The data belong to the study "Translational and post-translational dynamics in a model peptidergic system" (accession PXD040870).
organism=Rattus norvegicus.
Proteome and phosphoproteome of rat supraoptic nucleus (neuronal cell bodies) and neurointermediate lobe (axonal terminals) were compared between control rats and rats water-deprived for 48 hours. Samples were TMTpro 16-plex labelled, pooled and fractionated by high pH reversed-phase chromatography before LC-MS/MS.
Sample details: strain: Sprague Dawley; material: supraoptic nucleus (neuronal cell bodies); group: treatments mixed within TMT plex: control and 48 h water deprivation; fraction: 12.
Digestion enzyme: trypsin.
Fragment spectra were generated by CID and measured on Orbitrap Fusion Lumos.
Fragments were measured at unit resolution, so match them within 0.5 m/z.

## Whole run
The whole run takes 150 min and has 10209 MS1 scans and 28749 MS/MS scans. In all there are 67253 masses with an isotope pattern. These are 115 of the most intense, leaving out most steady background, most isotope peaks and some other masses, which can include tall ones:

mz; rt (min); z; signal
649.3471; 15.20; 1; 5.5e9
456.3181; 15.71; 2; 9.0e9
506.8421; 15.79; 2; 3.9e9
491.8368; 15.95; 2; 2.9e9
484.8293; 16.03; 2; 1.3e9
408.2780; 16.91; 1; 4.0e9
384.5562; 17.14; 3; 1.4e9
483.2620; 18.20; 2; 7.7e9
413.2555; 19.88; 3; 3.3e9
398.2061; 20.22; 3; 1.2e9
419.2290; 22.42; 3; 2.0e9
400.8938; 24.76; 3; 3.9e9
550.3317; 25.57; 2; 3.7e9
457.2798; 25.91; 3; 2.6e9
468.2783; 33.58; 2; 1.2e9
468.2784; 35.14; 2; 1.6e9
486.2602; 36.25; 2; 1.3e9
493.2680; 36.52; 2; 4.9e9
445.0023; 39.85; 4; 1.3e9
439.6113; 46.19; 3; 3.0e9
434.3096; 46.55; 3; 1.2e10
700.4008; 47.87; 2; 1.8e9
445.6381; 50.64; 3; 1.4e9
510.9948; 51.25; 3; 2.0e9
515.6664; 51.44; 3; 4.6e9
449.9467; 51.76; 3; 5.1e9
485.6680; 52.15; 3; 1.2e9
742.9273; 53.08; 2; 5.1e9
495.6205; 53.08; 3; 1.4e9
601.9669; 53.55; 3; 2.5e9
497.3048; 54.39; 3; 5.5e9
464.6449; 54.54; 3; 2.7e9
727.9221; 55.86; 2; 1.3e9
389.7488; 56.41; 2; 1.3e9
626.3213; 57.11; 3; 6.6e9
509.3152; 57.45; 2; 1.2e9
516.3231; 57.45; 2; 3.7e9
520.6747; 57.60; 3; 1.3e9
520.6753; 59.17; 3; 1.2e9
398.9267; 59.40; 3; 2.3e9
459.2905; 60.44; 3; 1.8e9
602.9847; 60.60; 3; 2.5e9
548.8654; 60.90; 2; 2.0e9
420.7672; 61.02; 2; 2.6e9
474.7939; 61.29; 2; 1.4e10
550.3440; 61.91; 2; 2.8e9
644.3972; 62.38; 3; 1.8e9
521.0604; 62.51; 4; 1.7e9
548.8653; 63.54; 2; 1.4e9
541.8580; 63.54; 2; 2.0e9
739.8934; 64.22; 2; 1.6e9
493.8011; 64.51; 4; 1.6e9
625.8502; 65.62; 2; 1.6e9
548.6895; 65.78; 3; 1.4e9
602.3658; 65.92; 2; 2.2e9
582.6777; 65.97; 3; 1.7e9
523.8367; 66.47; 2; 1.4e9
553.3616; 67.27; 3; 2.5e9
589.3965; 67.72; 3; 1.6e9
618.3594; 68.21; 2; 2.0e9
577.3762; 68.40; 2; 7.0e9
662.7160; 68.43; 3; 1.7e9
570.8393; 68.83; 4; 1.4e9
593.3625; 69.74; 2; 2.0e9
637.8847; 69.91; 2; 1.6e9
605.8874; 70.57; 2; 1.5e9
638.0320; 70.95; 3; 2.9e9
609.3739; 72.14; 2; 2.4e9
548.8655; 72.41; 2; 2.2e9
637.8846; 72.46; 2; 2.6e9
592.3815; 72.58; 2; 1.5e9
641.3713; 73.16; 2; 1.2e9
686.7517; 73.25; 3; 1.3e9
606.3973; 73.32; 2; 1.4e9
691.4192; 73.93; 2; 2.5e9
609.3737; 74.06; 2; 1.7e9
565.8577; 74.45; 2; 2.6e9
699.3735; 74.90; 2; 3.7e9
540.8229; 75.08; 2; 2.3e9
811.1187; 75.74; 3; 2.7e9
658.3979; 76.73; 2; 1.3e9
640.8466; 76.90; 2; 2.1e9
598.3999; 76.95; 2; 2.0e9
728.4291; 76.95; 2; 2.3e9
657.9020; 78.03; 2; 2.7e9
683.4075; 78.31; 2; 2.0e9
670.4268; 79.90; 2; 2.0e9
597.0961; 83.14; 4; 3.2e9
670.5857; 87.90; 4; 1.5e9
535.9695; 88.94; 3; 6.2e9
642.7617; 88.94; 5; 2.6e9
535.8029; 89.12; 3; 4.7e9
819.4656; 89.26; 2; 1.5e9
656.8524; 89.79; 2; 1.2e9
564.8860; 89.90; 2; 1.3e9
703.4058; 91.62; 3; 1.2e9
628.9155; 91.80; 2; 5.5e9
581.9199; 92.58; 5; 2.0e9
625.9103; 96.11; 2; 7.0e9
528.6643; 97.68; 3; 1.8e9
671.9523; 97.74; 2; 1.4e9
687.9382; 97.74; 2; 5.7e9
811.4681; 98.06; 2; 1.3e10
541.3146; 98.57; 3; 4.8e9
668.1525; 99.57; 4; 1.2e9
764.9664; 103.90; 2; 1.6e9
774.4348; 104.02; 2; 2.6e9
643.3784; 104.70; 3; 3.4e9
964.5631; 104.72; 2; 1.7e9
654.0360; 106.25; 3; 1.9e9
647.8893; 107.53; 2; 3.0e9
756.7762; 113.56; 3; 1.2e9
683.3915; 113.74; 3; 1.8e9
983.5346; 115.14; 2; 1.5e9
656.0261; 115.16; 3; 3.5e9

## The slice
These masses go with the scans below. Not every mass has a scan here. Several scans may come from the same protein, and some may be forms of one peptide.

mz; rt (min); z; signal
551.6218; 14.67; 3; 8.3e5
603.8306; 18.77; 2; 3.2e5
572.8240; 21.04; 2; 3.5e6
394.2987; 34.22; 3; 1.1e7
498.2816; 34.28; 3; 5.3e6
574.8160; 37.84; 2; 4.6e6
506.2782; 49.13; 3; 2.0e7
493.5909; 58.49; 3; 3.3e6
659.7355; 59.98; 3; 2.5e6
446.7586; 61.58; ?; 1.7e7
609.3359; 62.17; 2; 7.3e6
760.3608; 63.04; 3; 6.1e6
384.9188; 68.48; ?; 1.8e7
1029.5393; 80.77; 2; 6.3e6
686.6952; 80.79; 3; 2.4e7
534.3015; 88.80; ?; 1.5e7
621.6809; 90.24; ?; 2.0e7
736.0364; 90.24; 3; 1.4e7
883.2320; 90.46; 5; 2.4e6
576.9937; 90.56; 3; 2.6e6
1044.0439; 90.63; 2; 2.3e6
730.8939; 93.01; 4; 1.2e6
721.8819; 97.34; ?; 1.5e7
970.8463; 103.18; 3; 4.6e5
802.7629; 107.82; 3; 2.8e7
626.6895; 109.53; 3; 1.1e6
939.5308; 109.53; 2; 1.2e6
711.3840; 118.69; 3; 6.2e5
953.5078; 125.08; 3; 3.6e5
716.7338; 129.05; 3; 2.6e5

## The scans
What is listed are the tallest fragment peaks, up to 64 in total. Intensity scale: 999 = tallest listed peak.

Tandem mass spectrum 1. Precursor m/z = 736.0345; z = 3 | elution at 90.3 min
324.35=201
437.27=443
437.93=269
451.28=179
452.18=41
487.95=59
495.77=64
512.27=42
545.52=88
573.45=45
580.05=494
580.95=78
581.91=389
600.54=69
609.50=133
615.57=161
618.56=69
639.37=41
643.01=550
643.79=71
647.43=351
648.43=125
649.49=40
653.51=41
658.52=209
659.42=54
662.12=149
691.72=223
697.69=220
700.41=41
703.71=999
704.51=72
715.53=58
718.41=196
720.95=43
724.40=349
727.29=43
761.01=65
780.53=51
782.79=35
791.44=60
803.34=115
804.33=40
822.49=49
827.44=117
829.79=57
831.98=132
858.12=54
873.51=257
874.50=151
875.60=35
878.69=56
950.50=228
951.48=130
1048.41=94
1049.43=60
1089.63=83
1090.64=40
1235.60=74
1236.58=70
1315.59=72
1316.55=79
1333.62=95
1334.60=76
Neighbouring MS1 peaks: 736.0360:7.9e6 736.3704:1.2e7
Putative peptide: [+304.2071]-NEDAS[+79.9663]FPSTPEPVK[+304.2071]
Confidence: good
Other candidates: none in contention
Protein: Reticulon-4 (Rtn4, Q9JK11)
Fragment ions: 451.28 y1; 647.43 y3; 324.35 y3(2+); 873.51 y5; 437.27 y5(2+); 487.95 y6(2+); 580.05 y8(2+); 653.51 y9(2+); 1048.41 b6; 573.45 b7(2+); 1333.62 b9; 803.34 b5-H3PO4; 950.50 b6-H3PO4; 1235.60 b9-H3PO4; 1315.59 b9-H2O; 1316.55 b9-NH3; 618.56 b9-H3PO4(2+); 658.52 b9-H2O(2+); 703.71 precursor-H3PO4(3+); 452.18 y1 iso1; 648.43 y3 iso1; 804.33 b5-H3PO4 iso1; 874.50 y5 iso1; 951.48 b6-H3PO4 iso1; 1049.43 b6 iso1; 1236.58 b9-H3PO4 iso1; 1334.60 b9 iso1

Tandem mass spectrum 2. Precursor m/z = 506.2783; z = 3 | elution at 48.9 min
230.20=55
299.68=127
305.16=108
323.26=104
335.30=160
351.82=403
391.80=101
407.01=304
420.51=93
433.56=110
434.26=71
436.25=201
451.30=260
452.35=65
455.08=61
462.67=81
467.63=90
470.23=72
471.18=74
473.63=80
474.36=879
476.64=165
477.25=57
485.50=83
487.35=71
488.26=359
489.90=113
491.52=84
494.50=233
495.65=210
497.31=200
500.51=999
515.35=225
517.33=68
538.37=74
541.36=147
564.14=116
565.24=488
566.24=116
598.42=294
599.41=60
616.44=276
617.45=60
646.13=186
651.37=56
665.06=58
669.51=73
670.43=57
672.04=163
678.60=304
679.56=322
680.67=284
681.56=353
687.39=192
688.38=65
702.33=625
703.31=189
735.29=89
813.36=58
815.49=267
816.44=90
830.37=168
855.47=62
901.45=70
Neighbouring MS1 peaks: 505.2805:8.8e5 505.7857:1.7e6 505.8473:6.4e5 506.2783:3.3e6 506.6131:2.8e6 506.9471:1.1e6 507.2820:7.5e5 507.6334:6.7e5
Putative peptide: [+304.2071]-PLTAQHENFR
Confidence: firm
Other candidates: none in contention
Protein: Ubiquitin carboxyl-terminal hydrolase isozyme L1 (Uchl1, Q00981)
Fragment ions: 436.25 y3; 565.24 y4; 702.33 y5; 351.82 y5(2+); 830.37 y6; 901.45 y7; 451.30 y7(2+); 515.35 b2; 616.44 b3; 687.39 b4; 815.49 b5; 476.64 b6(2+); 541.36 b7(2+); 672.04 b9(2+); 305.16 y2-NH3; 813.36 y6-NH3; 497.31 b2-H2O; 669.51 b4-H2O; 487.35 a2; 598.42 b8(2+) or b3-H2O; 500.51 precursor-H2O(3+); 566.24 y4 iso1; 617.45 b3 iso1; 688.38 b4 iso1; 703.31 y5 iso1; 816.44 b5 iso1

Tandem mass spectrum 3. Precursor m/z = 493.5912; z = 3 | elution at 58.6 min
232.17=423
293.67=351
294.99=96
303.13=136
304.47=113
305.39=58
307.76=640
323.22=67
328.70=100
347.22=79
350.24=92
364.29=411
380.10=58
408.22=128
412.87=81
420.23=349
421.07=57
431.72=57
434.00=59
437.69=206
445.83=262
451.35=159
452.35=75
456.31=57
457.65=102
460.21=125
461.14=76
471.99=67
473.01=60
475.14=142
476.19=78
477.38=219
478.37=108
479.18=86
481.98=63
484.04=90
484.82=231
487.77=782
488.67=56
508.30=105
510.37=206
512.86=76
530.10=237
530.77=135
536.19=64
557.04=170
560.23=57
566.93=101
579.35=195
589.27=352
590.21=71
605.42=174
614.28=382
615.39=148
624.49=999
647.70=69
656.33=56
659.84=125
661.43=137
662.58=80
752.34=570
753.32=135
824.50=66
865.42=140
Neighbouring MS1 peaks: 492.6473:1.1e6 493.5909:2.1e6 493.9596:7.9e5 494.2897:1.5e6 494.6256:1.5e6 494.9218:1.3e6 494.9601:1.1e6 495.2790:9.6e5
Putative peptide: [+304.2071]-DGHLYELDGR
Confidence: firm
Other candidates: none in contention
Protein: Ubiquitin carboxyl-terminal hydrolase isozyme L1 (Uchl1, Q00981) (or a close relative)
Fragment ions: 232.17 y2; 347.22 y3; 460.21 y4; 589.27 y5; 294.99 y5(2+); 752.34 y6; 865.42 y7; 530.10 y9(2+); 420.23 b1; 477.38 b2; 614.28 b3; 307.76 b3(2+); 364.29 b4(2+); 445.83 b5(2+); 510.37 b6(2+); 566.93 b7(2+); 624.49 b8(2+); 487.77 precursor-H2O(3+); 421.07 b1 iso1; 590.21 y5 iso1; 615.39 b3 iso1; 753.32 y6 iso1

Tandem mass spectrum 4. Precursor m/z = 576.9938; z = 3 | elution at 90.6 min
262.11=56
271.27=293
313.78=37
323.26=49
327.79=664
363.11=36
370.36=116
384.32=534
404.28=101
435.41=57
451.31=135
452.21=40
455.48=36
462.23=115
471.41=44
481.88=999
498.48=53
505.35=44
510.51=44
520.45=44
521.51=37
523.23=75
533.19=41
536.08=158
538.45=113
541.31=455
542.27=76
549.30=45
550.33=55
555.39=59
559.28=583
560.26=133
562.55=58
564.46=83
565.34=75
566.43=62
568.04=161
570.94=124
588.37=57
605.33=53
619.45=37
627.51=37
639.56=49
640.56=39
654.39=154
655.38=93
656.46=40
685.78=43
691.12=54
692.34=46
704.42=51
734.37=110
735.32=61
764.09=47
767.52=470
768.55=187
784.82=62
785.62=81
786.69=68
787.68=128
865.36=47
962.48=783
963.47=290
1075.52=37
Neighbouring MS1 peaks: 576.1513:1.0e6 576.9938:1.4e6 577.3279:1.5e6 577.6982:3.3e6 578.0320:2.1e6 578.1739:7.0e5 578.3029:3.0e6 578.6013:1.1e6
Putative peptide: [+304.2071]-VHLLPMEELTSR
Confidence: firm
Other candidates: none in contention
Protein: protein-serine/threonine phosphatase (Ssh2, A0ABK0L091)
Fragment ions: 262.11 y2; 363.11 y3; 605.33 y5; 734.37 y6; 865.36 y7; 962.48 y8; 481.88 y8(2+); 1075.52 y9; 538.45 y9(2+); 404.28 b1; 541.31 b2; 271.27 b2(2+); 654.39 b3; 327.79 b3(2+); 767.52 b4; 384.32 b4(2+); 498.48 b6(2+); 627.51 b8(2+); 570.94 precursor-H2O(3+); 542.27 b2 iso1; 735.32 y6 iso1; 768.55 b4 iso1; 963.47 y8 iso1

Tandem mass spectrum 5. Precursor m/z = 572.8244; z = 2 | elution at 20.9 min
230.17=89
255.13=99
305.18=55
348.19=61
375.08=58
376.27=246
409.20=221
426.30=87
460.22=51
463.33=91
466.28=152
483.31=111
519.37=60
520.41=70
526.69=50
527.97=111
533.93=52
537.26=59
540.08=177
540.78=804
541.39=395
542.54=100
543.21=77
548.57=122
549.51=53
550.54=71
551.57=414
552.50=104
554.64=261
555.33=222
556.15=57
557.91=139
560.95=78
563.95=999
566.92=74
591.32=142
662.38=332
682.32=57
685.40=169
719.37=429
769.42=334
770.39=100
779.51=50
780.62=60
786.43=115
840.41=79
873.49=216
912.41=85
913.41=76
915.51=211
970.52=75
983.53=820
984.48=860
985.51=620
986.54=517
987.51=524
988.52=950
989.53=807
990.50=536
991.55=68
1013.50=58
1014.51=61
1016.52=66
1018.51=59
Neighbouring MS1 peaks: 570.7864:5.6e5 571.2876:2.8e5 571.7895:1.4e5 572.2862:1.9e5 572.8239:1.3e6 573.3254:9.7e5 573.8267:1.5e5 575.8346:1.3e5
Putative peptide: [+304.2071]-ASQAGPGPR
Confidence: firm
Other candidates: none in contention
Protein: Synapsin-1 (Syn1, P09951)
Fragment ions: 426.30 y4; 483.31 y5; 682.32 y7; 769.42 y8; 376.27 b1; 463.33 b2; 591.32 b3; 662.38 b4; 719.37 b5; 873.49 b7; 970.52 b8; 255.13 y2-NH3; 409.20 y4-NH3; 466.28 y5-NH3; 537.26 y6-NH3; 348.19 a1; 563.95 precursor-H2O(2+); 770.39 y8 iso1

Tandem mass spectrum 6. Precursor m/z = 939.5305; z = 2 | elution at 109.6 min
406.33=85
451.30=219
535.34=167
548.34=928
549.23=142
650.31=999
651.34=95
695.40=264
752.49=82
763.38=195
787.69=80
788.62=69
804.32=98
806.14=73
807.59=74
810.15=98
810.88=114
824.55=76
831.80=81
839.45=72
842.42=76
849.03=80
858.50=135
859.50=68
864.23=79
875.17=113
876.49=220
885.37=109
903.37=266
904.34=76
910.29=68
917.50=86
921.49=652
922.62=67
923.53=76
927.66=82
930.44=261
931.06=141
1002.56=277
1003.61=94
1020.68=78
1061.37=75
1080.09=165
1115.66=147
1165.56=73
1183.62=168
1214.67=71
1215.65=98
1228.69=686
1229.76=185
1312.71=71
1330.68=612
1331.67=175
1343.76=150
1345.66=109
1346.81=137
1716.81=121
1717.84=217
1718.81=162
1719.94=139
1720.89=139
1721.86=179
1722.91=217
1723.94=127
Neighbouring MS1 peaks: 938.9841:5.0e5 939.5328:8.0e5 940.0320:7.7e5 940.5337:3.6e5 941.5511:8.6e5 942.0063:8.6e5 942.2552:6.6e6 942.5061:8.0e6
Putative peptide: [+304.2071]-TEN[+0.9840]LLGSYFPK[+304.2071]
Confidence: firm
Other candidates: none in contention
Protein: Proteasome activator complex subunit 1 (Psme1, Q63797)
Fragment ions: 451.30 y1; 548.34 y2; 695.40 y3; 858.50 y4; 1002.56 y6; 1115.66 y7; 1228.69 y8; 1343.76 y9; 406.33 b1; 535.34 b2; 650.31 b3; 763.38 b4; 876.49 b5; 1020.68 b7; 1183.62 b8; 1330.68 b9; 1165.56 b8-H2O; 1312.71 b9-H2O; 930.44 precursor-H2O(2+); 549.23 y2 iso1; 651.34 b3 iso1; 1003.61 y6 iso1; 1229.76 y8 iso1; 1331.67 b9 iso1

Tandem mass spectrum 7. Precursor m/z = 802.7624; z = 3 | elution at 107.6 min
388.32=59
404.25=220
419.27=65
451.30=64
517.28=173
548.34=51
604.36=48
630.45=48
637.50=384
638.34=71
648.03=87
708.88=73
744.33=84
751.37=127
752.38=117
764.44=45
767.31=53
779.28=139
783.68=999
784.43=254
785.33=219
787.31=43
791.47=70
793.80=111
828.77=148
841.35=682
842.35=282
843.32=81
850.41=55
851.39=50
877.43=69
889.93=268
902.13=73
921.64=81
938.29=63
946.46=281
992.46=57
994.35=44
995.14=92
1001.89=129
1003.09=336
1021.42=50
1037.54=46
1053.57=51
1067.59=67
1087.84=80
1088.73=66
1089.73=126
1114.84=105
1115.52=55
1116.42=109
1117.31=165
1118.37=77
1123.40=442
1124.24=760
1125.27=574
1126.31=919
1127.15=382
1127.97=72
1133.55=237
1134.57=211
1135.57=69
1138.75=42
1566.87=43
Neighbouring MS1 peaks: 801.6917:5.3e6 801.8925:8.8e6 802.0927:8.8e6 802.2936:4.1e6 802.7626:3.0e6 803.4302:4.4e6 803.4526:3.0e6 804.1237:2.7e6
Putative peptide: [+304.2071]-NFC[+57.0215]DK[+304.2071]PWVFAQMVR
Confidence: firm
Other candidates: none in contention
Protein: Synapsin-1 (Syn1, P09951)
Fragment ions: 604.36 y5; 751.37 y6; 850.41 y7; 1133.55 y9; 783.68 y10(2+); 994.35 y13(2+); 419.27 b1; 841.35 b4; 637.50 b5(2+); 779.28 b7(2+); 828.77 b8(2+); 902.13 b9(2+); 1001.89 b11(2+); 388.32 y3-NH3; 548.34 b2-H2O; 992.46 b11-H2O(2+); 1116.42 b13(2+) or y9-NH3; 842.35 b4 iso1; 1134.57 y9 iso1

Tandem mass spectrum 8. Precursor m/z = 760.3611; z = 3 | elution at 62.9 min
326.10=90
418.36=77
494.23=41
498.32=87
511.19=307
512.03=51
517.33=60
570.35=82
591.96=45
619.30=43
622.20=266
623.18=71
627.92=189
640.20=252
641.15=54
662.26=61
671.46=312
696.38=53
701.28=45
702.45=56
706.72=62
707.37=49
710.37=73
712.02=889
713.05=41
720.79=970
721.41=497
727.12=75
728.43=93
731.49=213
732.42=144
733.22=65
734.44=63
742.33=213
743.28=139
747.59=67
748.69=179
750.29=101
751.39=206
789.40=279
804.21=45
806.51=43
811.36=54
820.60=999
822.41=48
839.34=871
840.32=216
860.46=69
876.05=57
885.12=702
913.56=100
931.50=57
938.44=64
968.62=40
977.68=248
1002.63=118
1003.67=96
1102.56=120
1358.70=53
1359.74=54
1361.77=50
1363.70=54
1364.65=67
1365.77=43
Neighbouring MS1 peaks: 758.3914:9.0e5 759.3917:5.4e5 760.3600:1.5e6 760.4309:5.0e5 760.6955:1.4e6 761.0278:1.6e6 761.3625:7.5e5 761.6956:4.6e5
Putative peptide: [+304.2071]-NEAIQAAHDSVAQEGQC[+47.9847]R
Confidence: good
Other candidates: none in contention
Protein: Ubiquitin carboxyl-terminal hydrolase isozyme L1 (Uchl1, Q00981)
Fragment ions: 326.10 y2; 511.19 y4; 640.20 y5; 839.34 y7; 938.44 y8; 710.37 y13(2+); 619.30 b3; 860.46 b5; 931.50 b6; 1002.63 b7; 570.35 b8(2+); 627.92 b9(2+); 671.46 b10(2+); 720.79 b11(2+); 820.60 b13(2+); 885.12 b14(2+); 977.68 b16(2+); 494.23 y4-NH3; 622.20 y5-H2O; 750.29 y6-H2O; 701.28 y13-H2O(2+); 712.02 b11-H2O(2+); 876.05 b14-H2O(2+); 968.62 b16-H2O(2+); 913.56 b15(2+) or b6-H2O; 512.03 y4 iso1; 641.15 y5 iso1; 840.32 y7 iso1; 1003.67 b7 iso1

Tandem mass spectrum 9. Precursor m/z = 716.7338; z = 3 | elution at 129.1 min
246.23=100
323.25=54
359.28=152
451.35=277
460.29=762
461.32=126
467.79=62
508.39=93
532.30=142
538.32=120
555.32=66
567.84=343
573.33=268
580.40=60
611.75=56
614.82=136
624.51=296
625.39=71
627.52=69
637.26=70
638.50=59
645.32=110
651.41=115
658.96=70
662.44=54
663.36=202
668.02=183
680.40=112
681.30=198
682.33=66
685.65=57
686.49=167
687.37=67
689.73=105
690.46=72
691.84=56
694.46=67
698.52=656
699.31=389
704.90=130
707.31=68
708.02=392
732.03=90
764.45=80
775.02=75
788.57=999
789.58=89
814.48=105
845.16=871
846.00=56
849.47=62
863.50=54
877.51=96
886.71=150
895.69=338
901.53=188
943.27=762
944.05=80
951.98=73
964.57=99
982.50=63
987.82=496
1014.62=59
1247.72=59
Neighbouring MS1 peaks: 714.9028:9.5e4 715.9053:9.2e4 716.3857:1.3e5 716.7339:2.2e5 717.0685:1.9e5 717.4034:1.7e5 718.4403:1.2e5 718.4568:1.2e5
Putative peptide: [+304.2071]-IN[+0.9840]SENAEALSQLLTLAR
Confidence: tentative
Other candidates: [+304.2071]-INSEN[+0.9840]AEALSQLLTLAR [tentative]
These differ only in where the modification sits.
Protein: E3 ubiquitin-protein ligase (Ubr1, D5MTG9)
Fragment ions (best match): 246.23 y2; 359.28 y3; 460.29 y4; 573.33 y5; 686.49 y6; 814.48 y7; 901.53 y8; 451.35 y8(2+); 1014.62 y9; 863.50 b5; 532.30 b7(2+); 567.84 b8(2+); 1247.72 b9; 624.51 b9(2+); 668.02 b10(2+); 732.03 b11(2+); 788.57 b12(2+); 845.16 b13(2+); 895.69 b14(2+); 951.98 b15(2+); 987.82 b16(2+); 555.32 y5-H2O; 658.96 b10-H2O(2+); 886.71 b14-H2O(2+); 943.27 b15-H2O(2+); 461.32 y4 iso1; 687.37 y6 iso1

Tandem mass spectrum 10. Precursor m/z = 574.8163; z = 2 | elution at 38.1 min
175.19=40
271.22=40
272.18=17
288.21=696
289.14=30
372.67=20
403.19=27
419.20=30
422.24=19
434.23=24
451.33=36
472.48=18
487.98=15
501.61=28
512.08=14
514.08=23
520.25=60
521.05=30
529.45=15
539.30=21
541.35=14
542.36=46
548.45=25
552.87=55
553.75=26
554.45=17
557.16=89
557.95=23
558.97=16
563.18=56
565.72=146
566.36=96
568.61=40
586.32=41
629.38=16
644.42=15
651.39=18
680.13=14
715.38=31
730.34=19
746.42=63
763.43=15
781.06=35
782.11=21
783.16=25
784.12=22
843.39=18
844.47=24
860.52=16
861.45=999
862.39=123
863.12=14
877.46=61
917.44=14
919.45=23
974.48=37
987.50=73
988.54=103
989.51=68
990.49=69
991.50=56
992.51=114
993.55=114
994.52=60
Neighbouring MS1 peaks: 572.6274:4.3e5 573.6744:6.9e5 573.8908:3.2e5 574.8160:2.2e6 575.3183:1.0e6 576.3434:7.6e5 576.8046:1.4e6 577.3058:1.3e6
Putative peptide: [+304.2071]-NTPEDLR
Confidence: fair
Other candidates: none in contention
Protein: Homeobox protein cut-like 1 (Cux1, P53565), if the peptide is right
Fragment ions: 175.19 y1; 288.21 y2; 403.19 y3; 419.20 b1; 520.25 b2; 746.42 b4; 861.45 b5; 974.48 b6; 271.22 y2-NH3; 844.47 b5-NH3; 565.72 precursor-H2O(2+); 862.39 b5 iso1

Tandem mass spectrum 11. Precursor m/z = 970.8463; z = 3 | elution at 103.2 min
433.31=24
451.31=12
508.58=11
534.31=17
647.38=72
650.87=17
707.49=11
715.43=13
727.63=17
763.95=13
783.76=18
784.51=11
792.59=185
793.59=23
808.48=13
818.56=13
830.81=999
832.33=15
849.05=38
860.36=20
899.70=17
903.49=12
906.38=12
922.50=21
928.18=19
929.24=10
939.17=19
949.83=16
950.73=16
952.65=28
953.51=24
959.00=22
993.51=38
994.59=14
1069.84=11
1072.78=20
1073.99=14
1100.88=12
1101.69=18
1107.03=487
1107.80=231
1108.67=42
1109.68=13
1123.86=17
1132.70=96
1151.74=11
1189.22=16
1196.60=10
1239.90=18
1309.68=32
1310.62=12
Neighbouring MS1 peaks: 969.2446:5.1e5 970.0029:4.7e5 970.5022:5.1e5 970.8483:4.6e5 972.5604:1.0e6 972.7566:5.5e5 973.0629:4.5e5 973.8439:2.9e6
Putative peptide: [+304.2071]-QTIGNSC[+47.9847]GTIGLIHAVANNQDK[+304.2071]
Confidence: fair
Other candidates: none in contention
Protein: Ubiquitin carboxyl-terminal hydrolase isozyme L1 (Uchl1, Q00981), if the peptide is right
Fragment ions: 922.50 y5; 993.51 y6; 792.59 y12(2+); 849.05 y13(2+); 1132.70 y19(2+); 647.38 b3; 1309.68 b10-H2O; 994.59 y6 iso1; 1310.62 b10-H2O iso1

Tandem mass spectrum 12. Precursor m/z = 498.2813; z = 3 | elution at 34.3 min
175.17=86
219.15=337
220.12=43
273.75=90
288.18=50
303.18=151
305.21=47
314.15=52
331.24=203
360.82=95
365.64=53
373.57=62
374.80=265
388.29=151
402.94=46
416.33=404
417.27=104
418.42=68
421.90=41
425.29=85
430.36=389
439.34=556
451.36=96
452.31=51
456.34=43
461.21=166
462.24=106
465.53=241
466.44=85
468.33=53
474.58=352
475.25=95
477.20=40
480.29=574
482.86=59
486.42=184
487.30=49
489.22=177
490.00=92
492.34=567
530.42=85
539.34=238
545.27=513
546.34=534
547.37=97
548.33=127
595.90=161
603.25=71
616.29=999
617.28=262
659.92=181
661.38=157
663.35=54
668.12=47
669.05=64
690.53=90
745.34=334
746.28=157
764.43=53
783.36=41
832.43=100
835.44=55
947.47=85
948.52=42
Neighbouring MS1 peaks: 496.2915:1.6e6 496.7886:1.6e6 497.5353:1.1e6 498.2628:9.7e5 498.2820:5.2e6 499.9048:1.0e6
Putative peptide: LK[+304.2071]DSEAELQR
Confidence: firm
Other candidates: none in contention
Protein: Septin-7 (Septin7, Q9WVC0)
Fragment ions: 175.17 y1; 303.18 y2; 416.33 y3; 545.27 y4; 616.29 y5; 745.34 y6; 832.43 y7; 947.47 y8; 690.53 y9(2+); 546.34 b2; 273.75 b2(2+); 661.38 b3; 331.24 b3(2+); 374.80 b4(2+); 439.34 b5(2+); 948.52 b6; 475.25 b6(2+); 539.34 b7(2+); 595.90 b8(2+); 659.92 b9(2+); 430.36 b5-H2O(2+); 530.42 b7-H2O(2+); 492.34 precursor-H2O(3+); 417.27 y3 iso1; 547.37 b2 iso1; 617.28 y5 iso1; 746.28 y6 iso1

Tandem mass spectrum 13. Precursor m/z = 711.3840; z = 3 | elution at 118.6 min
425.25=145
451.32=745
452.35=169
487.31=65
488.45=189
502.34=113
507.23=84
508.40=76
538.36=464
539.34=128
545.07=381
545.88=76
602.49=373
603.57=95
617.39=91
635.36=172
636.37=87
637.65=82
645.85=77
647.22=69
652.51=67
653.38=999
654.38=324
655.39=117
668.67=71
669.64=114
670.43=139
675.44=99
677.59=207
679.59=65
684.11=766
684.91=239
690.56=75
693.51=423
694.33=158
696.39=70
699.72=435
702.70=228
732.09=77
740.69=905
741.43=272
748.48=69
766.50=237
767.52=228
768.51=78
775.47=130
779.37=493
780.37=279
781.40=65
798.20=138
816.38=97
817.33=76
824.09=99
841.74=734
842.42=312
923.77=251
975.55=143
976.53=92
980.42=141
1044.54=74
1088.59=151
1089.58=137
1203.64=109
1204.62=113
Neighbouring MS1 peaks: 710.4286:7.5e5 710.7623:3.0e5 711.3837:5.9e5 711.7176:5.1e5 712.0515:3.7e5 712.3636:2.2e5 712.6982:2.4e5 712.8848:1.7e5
Putative peptide: [+304.2071]-C[+57.0215]WQPVIDYIDSK[+304.2071]
Confidence: firm
Other candidates: none in contention
Protein: Septin-7 (Septin7, Q9WVC0)
Fragment ions: 451.32 y1; 538.36 y2; 653.38 y3; 766.50 y4; 1044.54 y6; 677.59 y9(2+); 741.43 y10(2+); 779.37 b3; 975.55 b5; 1088.59 b6; 545.07 b6(2+); 1203.64 b7; 602.49 b7(2+); 684.11 b8(2+); 740.69 b9(2+); 798.20 b10(2+); 841.74 b11(2+); 635.36 y3-H2O; 748.48 y4-H2O; 452.35 y1 iso1; 539.34 y2 iso1; 654.38 y3 iso1; 780.37 b3 iso1; 976.53 b5 iso1

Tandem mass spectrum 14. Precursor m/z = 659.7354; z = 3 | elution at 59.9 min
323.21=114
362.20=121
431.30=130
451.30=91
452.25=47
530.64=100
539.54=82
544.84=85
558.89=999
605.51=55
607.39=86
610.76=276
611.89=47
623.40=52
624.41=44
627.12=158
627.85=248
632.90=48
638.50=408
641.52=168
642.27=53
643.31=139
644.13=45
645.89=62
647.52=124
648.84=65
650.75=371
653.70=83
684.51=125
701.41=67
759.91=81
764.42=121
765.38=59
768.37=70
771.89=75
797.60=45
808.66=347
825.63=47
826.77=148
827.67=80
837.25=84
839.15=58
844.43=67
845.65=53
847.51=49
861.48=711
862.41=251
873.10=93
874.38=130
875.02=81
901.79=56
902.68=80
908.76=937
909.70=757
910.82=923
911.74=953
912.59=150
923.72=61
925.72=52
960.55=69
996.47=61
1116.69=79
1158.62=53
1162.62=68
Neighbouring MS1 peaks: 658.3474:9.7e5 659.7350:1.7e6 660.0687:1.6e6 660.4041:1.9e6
Putative peptide: [+304.2071]-GPPQK[+304.2071]PPGPAGPIR
Confidence: firm
Other candidates: none in contention
Protein: Synapsin-1 (Syn1, P09951)
Fragment ions: 764.42 y8; 861.48 y9; 647.52 y10(2+); 808.66 y13(2+); 539.54 y13(3+); 362.20 b1; 1116.69 b5; 558.89 b5(2+); 607.39 b6(2+); 768.37 b10(2+); 844.43 y9-NH3; 431.30 a2 or y9(2+); 684.51 b8(2+) or b4; 653.70 precursor-H2O(3+); 765.38 y8 iso1; 862.41 y9 iso1

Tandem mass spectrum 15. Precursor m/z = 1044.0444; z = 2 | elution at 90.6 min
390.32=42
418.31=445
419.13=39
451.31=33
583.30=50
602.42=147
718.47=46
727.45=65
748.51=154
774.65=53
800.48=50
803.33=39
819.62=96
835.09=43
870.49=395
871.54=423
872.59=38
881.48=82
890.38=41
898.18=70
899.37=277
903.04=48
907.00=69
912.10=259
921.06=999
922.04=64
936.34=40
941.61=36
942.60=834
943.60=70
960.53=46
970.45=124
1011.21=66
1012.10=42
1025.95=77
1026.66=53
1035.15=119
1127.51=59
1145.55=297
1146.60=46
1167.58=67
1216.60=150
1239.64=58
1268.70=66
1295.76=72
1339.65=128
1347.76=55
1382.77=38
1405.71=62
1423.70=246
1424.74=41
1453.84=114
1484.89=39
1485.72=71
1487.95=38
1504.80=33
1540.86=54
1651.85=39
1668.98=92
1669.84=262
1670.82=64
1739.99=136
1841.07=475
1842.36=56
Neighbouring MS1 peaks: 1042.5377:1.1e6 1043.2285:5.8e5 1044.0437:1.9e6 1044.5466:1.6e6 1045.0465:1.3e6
Putative peptide: [+304.2071]-LPSPTAAPQQSASQATPM
Confidence: firm
Other candidates: none in contention
Protein: Synapsin-1 (Syn1, P09951)
Fragment ions: 1145.55 y11; 1216.60 y12; 1485.72 y15; 1669.84 y17; 418.31 b1; 602.42 b3; 800.48 b5; 871.54 b6; 942.60 b7; 1167.58 b9; 1295.76 b10; 1382.77 b11; 1453.84 b12; 1540.86 b13; 1668.98 b14; 1739.99 b15; 1841.07 b16; 1127.51 y11-H2O; 390.32 a1; 1035.15 precursor-H2O(2+); 872.59 b6 iso1; 943.60 b7 iso1; 1146.60 y11 iso1; 1670.82 y17 iso1

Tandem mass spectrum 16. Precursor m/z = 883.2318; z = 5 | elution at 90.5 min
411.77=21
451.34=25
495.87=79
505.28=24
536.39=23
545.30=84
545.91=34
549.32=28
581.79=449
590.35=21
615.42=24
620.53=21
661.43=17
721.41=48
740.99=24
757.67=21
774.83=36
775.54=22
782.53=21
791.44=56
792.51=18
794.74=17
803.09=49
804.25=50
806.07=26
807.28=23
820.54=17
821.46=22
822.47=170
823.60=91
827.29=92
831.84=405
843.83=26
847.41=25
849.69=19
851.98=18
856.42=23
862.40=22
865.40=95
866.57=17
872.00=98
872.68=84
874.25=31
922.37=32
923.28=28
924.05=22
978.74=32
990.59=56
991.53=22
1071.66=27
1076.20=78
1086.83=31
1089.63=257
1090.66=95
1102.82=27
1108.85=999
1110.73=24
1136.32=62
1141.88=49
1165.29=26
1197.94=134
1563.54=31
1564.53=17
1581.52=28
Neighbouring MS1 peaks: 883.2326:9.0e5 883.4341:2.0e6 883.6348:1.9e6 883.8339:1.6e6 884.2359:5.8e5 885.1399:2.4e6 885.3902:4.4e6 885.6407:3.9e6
Putative peptide: [+304.2071]-TVSETPAVPPVS[+79.9663]EDEDDDDDATPPPVIAPRPEHTK[+304.2071]
Confidence: tentative
Other candidates: [+304.2071]-TVSETPAVPPVSEDEDDDDDAT[+79.9663]PPPVIAPRPEHTK[+304.2071] [speculative]
These differ only in where the modification sits.
Protein: Serine/threonine-protein kinase PAK 1 (Pak1, P35465), if the peptide is right
Fragment ions (best match): 451.34 y1; 620.53 y8(2+); 872.00 y13(2+); 1108.85 y27(3+); 1197.94 y30(3+); 505.28 b2; 721.41 b4; 822.47 b5; 990.59 b7; 1089.63 b8; 545.30 b8(2+); 823.60 b5 iso1; 991.53 b7 iso1; 1090.66 b8 iso1

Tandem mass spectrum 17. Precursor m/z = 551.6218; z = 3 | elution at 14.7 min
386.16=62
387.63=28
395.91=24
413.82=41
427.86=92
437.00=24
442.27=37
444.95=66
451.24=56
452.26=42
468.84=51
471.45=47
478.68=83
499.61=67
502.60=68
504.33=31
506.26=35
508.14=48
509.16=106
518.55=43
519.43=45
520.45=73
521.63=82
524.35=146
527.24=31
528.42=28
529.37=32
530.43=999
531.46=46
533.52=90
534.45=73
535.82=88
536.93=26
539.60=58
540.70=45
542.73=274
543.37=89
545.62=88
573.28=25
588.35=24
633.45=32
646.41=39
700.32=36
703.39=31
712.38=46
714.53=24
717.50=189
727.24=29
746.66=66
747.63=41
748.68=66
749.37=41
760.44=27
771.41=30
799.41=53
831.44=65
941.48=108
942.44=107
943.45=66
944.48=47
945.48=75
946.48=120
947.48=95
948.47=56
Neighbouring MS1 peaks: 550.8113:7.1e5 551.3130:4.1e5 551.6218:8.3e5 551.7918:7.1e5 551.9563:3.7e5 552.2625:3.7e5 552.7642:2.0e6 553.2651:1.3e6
Putative peptide: [+304.2071]-M[+15.9949]GHAHSGM[+15.9949]GK[+304.2071]
Confidence: firm
Other candidates: none in contention
Protein: Synapsin-1 (Syn1, P09951)
Fragment ions: 451.24 y1; 712.38 y4; 799.41 y5; 509.16 b2; 646.41 b3; 717.50 b4; 427.86 b5(2+); 941.48 b6; 545.62 precursor-H2O(3+)

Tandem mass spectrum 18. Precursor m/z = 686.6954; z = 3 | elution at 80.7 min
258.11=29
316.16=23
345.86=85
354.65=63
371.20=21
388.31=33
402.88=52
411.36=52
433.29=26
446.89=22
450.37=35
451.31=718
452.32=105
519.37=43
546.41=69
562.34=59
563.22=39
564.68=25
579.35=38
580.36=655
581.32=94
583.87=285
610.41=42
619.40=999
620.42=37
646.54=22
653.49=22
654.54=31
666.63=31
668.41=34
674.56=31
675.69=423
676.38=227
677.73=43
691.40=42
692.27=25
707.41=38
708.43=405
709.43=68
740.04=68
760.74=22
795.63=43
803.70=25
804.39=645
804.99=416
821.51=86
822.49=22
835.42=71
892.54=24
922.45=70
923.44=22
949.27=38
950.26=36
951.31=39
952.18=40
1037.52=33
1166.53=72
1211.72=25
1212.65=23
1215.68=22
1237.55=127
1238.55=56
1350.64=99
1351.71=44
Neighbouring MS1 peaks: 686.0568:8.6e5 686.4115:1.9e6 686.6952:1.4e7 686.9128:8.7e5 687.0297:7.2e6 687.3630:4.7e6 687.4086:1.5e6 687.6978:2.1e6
Putative peptide: [+304.2071]-GALEC[+57.0215]SDEALQEK[+304.2071]
Confidence: firm
Other candidates: none in contention
Protein: T-complex 11 like 1 (Tcp11l1, A0A8I5ZPS2)
Fragment ions: 451.31 y1; 580.36 y2; 708.43 y3; 821.51 y4; 411.36 y4(2+); 892.54 y5; 446.89 y5(2+); 546.41 b3; 835.42 b5; 922.45 b6; 1037.52 b7; 519.37 b7(2+); 1166.53 b8; 583.87 b8(2+); 1237.55 b9; 619.40 b9(2+); 1350.64 b10; 675.69 b10(2+); 740.04 b11(2+); 804.39 b12(2+); 562.34 y2-H2O; 691.40 y3-NH3; 345.86 y3-H2O(2+); 452.32 y1 iso1; 581.32 y2 iso1; 709.43 y3 iso1; 822.49 y4 iso1; 923.44 b6 iso1; 1238.55 b9 iso1; 1351.71 b10 iso1

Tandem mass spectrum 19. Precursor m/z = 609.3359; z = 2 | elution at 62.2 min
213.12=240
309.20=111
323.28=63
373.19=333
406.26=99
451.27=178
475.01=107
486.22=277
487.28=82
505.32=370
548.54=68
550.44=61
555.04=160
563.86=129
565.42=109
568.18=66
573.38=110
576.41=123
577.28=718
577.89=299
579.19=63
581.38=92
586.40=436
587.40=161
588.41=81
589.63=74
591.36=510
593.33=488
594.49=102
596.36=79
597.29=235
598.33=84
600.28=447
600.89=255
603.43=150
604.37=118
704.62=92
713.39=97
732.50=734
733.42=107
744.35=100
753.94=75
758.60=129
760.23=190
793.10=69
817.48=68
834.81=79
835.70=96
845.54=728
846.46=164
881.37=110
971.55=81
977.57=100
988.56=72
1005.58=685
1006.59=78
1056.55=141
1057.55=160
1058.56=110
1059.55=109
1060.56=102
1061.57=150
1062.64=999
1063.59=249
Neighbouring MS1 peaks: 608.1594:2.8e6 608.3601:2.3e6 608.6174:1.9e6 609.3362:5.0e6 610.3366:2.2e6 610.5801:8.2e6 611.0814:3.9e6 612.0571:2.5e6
Putative peptide: [+304.2071]-TVVQLC[+57.0215]GH
Confidence: firm
Other candidates: none in contention
Protein: E3 ubiquitin-protein ligase (Ubr1, D5MTG9)
Fragment ions: 213.12 y2; 373.19 y3; 486.22 y4; 713.39 y6; 406.26 b1; 505.32 b2; 604.37 b3; 732.50 b4; 845.54 b5; 1005.58 b6; 1062.64 b7; 596.36 y5-H2O; 597.29 y5-NH3; 586.40 b3-H2O; 988.56 b6-NH3; 576.41 a3; 817.48 a5; 977.57 a6; 600.28 precursor-H2O(2+); 587.40 b3-H2O iso1; 598.33 y5-NH3 iso1; 733.42 b4 iso1; 846.46 b5 iso1; 1006.59 b6 iso1; 1063.59 b7 iso1

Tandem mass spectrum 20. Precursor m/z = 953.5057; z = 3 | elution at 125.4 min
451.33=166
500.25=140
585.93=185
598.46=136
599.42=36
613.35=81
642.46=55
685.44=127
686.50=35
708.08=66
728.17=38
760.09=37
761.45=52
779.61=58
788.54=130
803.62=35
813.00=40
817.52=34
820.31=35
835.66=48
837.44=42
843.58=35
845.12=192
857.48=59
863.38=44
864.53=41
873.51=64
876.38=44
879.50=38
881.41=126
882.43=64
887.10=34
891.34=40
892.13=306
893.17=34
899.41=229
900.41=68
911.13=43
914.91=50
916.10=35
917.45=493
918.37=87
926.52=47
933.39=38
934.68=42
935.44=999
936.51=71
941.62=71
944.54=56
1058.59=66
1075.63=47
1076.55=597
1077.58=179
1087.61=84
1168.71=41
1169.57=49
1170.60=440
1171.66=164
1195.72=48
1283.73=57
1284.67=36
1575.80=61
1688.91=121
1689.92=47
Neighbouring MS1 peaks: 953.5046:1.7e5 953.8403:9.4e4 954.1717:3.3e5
Putative peptide: [+304.2071]-IQSGADSLPC[+57.0215]LELPC[+57.0215]DLSFK[+304.2071]
Confidence: good
Other candidates: none in contention
Protein: Reticulon-4 (Rtn4, Q9JK11)
Fragment ions: 451.33 y1; 598.46 y2; 685.44 y3; 1170.60 y7; 585.93 y7(2+); 1283.73 y8; 642.46 y8(2+); 843.58 y11(2+); 892.13 y12(2+); 761.45 b5; 876.38 b6; 1076.55 b8; 1575.80 b12; 788.54 b12(2+); 1688.91 b13; 845.12 b13(2+); 1087.61 b17(2+); 1058.59 b8-H2O; 1195.72 b19-H2O(2+); 935.44 a7; 599.42 y2 iso1; 686.50 y3 iso1; 1077.58 b8 iso1; 1171.66 y7 iso1; 1284.67 y8 iso1; 1689.92 b13 iso1

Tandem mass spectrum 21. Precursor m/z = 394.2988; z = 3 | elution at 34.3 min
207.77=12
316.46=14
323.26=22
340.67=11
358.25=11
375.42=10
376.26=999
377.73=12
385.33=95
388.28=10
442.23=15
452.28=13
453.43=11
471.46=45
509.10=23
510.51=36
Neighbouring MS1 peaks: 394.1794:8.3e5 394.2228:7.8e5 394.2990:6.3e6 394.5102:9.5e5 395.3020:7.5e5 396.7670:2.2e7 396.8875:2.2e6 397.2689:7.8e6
Putative peptide: not identified

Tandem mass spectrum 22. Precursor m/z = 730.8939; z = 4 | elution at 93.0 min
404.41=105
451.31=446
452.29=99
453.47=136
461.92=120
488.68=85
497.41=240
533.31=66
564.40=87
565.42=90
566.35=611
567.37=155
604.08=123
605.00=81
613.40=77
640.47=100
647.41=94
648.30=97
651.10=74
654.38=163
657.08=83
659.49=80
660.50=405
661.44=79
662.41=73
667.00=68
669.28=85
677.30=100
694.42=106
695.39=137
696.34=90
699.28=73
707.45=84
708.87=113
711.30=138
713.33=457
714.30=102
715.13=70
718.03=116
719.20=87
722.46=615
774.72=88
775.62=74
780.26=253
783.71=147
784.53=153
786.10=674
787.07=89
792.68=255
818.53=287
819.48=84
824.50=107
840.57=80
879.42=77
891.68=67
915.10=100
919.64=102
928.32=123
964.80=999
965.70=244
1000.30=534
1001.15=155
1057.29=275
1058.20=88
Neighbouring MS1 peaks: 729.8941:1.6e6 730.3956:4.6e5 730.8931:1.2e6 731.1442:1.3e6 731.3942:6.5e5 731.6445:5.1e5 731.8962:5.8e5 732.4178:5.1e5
Putative peptide: [+304.2071]-QTIGN[+0.9840]SC[+57.0215]GTIGLIHAVANNQDK[+304.2071]
Confidence: tentative
Other candidates: [+304.2071]-Q[+0.9840]TIGNSC[+57.0215]GTIGLIHAVANNQDK[+304.2071] [speculative]
These differ only in where the modification sits.
Protein: Ubiquitin carboxyl-terminal hydrolase isozyme L1 (Uchl1, Q00981), if the peptide is right
Fragment ions (best match): 451.31 y1; 566.35 y2; 694.42 y3; 461.92 y5(2+); 497.41 y6(2+); 651.10 y9(2+); 792.68 y12(2+); 928.32 y15(2+); 647.41 b3; 879.42 b14(2+); 915.10 b15(2+); 964.80 b16(2+); 1000.30 b17(2+); 1057.29 b18(2+); 452.29 y1 iso1; 567.37 y2 iso1

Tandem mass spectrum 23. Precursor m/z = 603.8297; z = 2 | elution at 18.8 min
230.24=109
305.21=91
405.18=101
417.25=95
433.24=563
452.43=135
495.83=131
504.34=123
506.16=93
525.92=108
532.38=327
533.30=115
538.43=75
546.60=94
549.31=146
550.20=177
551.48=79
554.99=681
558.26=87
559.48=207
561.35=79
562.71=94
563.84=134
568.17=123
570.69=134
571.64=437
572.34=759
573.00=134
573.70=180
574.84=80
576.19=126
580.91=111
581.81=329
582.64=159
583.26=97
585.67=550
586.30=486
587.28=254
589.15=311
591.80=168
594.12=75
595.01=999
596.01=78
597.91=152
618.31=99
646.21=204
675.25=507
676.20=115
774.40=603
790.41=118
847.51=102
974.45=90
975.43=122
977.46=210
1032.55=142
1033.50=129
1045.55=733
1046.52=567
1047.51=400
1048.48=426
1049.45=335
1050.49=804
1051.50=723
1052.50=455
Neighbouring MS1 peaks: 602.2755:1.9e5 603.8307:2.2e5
Putative peptide: [+304.2071]-QVGGGSGGAGR
Confidence: firm
Other candidates: none in contention
Protein: Synapsin-1 (Syn1, P09951)
Fragment ions: 417.25 y5; 618.31 y8; 675.25 y9; 774.40 y10; 433.24 b1; 532.38 b2; 589.15 b3; 646.21 b4; 790.41 b6; 847.51 b7; 975.43 b9; 1032.55 b10; 572.34 b3-NH3; 405.18 a1; 504.34 a2 or y6; 595.01 precursor-H2O(2+); 533.30 b2 iso1; 676.20 y9 iso1

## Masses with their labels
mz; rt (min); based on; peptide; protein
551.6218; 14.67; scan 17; [+304.2071]-M[+15.9949]GHAHSGM[+15.9949]GK[+304.2071]; Syn1
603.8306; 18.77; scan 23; [+304.2071]-QVGGGSGGAGR; Syn1
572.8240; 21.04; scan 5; [+304.2071]-ASQAGPGPR; Syn1
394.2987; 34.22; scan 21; unassigned; -
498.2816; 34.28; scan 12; LK[+304.2071]DSEAELQR; Septin7
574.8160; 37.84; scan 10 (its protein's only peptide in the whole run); [+304.2071]-NTPEDLR (uncertain); Cux1, if the peptide is right (rests on one peptide)
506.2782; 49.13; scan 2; [+304.2071]-PLTAQHENFR; Uchl1
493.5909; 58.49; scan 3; [+304.2071]-DGHLYELDGR; Uchl1 (or a close relative)
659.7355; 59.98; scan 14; [+304.2071]-GPPQK[+304.2071]PPGPAGPIR; Syn1
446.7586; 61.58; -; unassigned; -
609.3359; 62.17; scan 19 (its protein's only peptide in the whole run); [+304.2071]-TVVQLC[+57.0215]GH; Ubr1 (rests on one peptide)
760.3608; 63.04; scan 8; [+304.2071]-NEAIQAAHDSVAQEGQC[+47.9847]R; Uchl1
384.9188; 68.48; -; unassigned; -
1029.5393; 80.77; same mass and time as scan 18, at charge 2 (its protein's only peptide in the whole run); [+304.2071]-GALEC[+57.0215]SDEALQEK[+304.2071]; Tcp11l1 (rests on one peptide)
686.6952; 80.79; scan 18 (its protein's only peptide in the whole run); [+304.2071]-GALEC[+57.0215]SDEALQEK[+304.2071]; Tcp11l1 (rests on one peptide)
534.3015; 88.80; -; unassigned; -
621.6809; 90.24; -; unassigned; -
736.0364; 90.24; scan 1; [+304.2071]-NEDAS[+79.9663]FPSTPEPVK[+304.2071]; Rtn4
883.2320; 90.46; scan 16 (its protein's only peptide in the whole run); [+304.2071]-TVSETPAVPPVS[+79.9663]EDEDDDDDATPPPVIAPRPEHTK[+304.2071] (uncertain); Pak1, if the peptide is right (rests on one peptide)
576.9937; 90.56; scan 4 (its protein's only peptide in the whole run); [+304.2071]-VHLLPMEELTSR; Ssh2 (rests on one peptide)
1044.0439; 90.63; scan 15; [+304.2071]-LPSPTAAPQQSASQATPM; Syn1
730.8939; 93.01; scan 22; [+304.2071]-QTIGN[+0.9840]SC[+57.0215]GTIGLIHAVANNQDK[+304.2071] (uncertain); Uchl1, if the peptide is right
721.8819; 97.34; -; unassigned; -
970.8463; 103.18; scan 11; [+304.2071]-QTIGNSC[+47.9847]GTIGLIHAVANNQDK[+304.2071] (uncertain); Uchl1, if the peptide is right
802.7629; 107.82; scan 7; [+304.2071]-NFC[+57.0215]DK[+304.2071]PWVFAQMVR; Syn1
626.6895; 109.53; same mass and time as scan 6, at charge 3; [+304.2071]-TEN[+0.9840]LLGSYFPK[+304.2071]; Psme1
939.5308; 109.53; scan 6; [+304.2071]-TEN[+0.9840]LLGSYFPK[+304.2071]; Psme1
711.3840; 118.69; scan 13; [+304.2071]-C[+57.0215]WQPVIDYIDSK[+304.2071]; Septin7
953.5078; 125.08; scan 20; [+304.2071]-IQSGADSLPC[+57.0215]LELPC[+57.0215]DLSFK[+304.2071]; Rtn4
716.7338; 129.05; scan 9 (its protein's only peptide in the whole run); [+304.2071]-IN[+0.9840]SENAEALSQLLTLAR (site uncertain); Ubr1 (rests on one peptide)

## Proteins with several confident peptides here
- Scans 1 and 20: 2 peptides of Reticulon-4 (Rtn4, Q9JK11). These scans cover residues 421-434 and 876-895 of its 1163 residues.
- Scans 2, 3 and 8: 3 peptides of Ubiquitin carboxyl-terminal hydrolase isozyme L1 (Uchl1, Q00981). These scans cover residues 54-63, 136-153 and 169-178 of its 223 residues. 1 of the peptides could also come from a close relative. Scans 11 and 22 may belong here too.
- Scans 5, 7, 14, 15, 17 and 23: 6 peptides of Synapsin-1 (Syn1, P09951). These scans cover residues 98-108, 221-234, 270-279, 506-523, 587-600 and 602-610 of its 704 residues.
- Scans 9 and 19: 2 peptides of E3 ubiquitin-protein ligase (Ubr1, D5MTG9). These scans cover residues 584-591 and 1221-1237 of its 1757 residues.
- Scans 12 and 13: 2 peptides of Septin-7 (Septin7, Q9WVC0). These scans cover residues 125-136 and 371-380 of its 436 residues.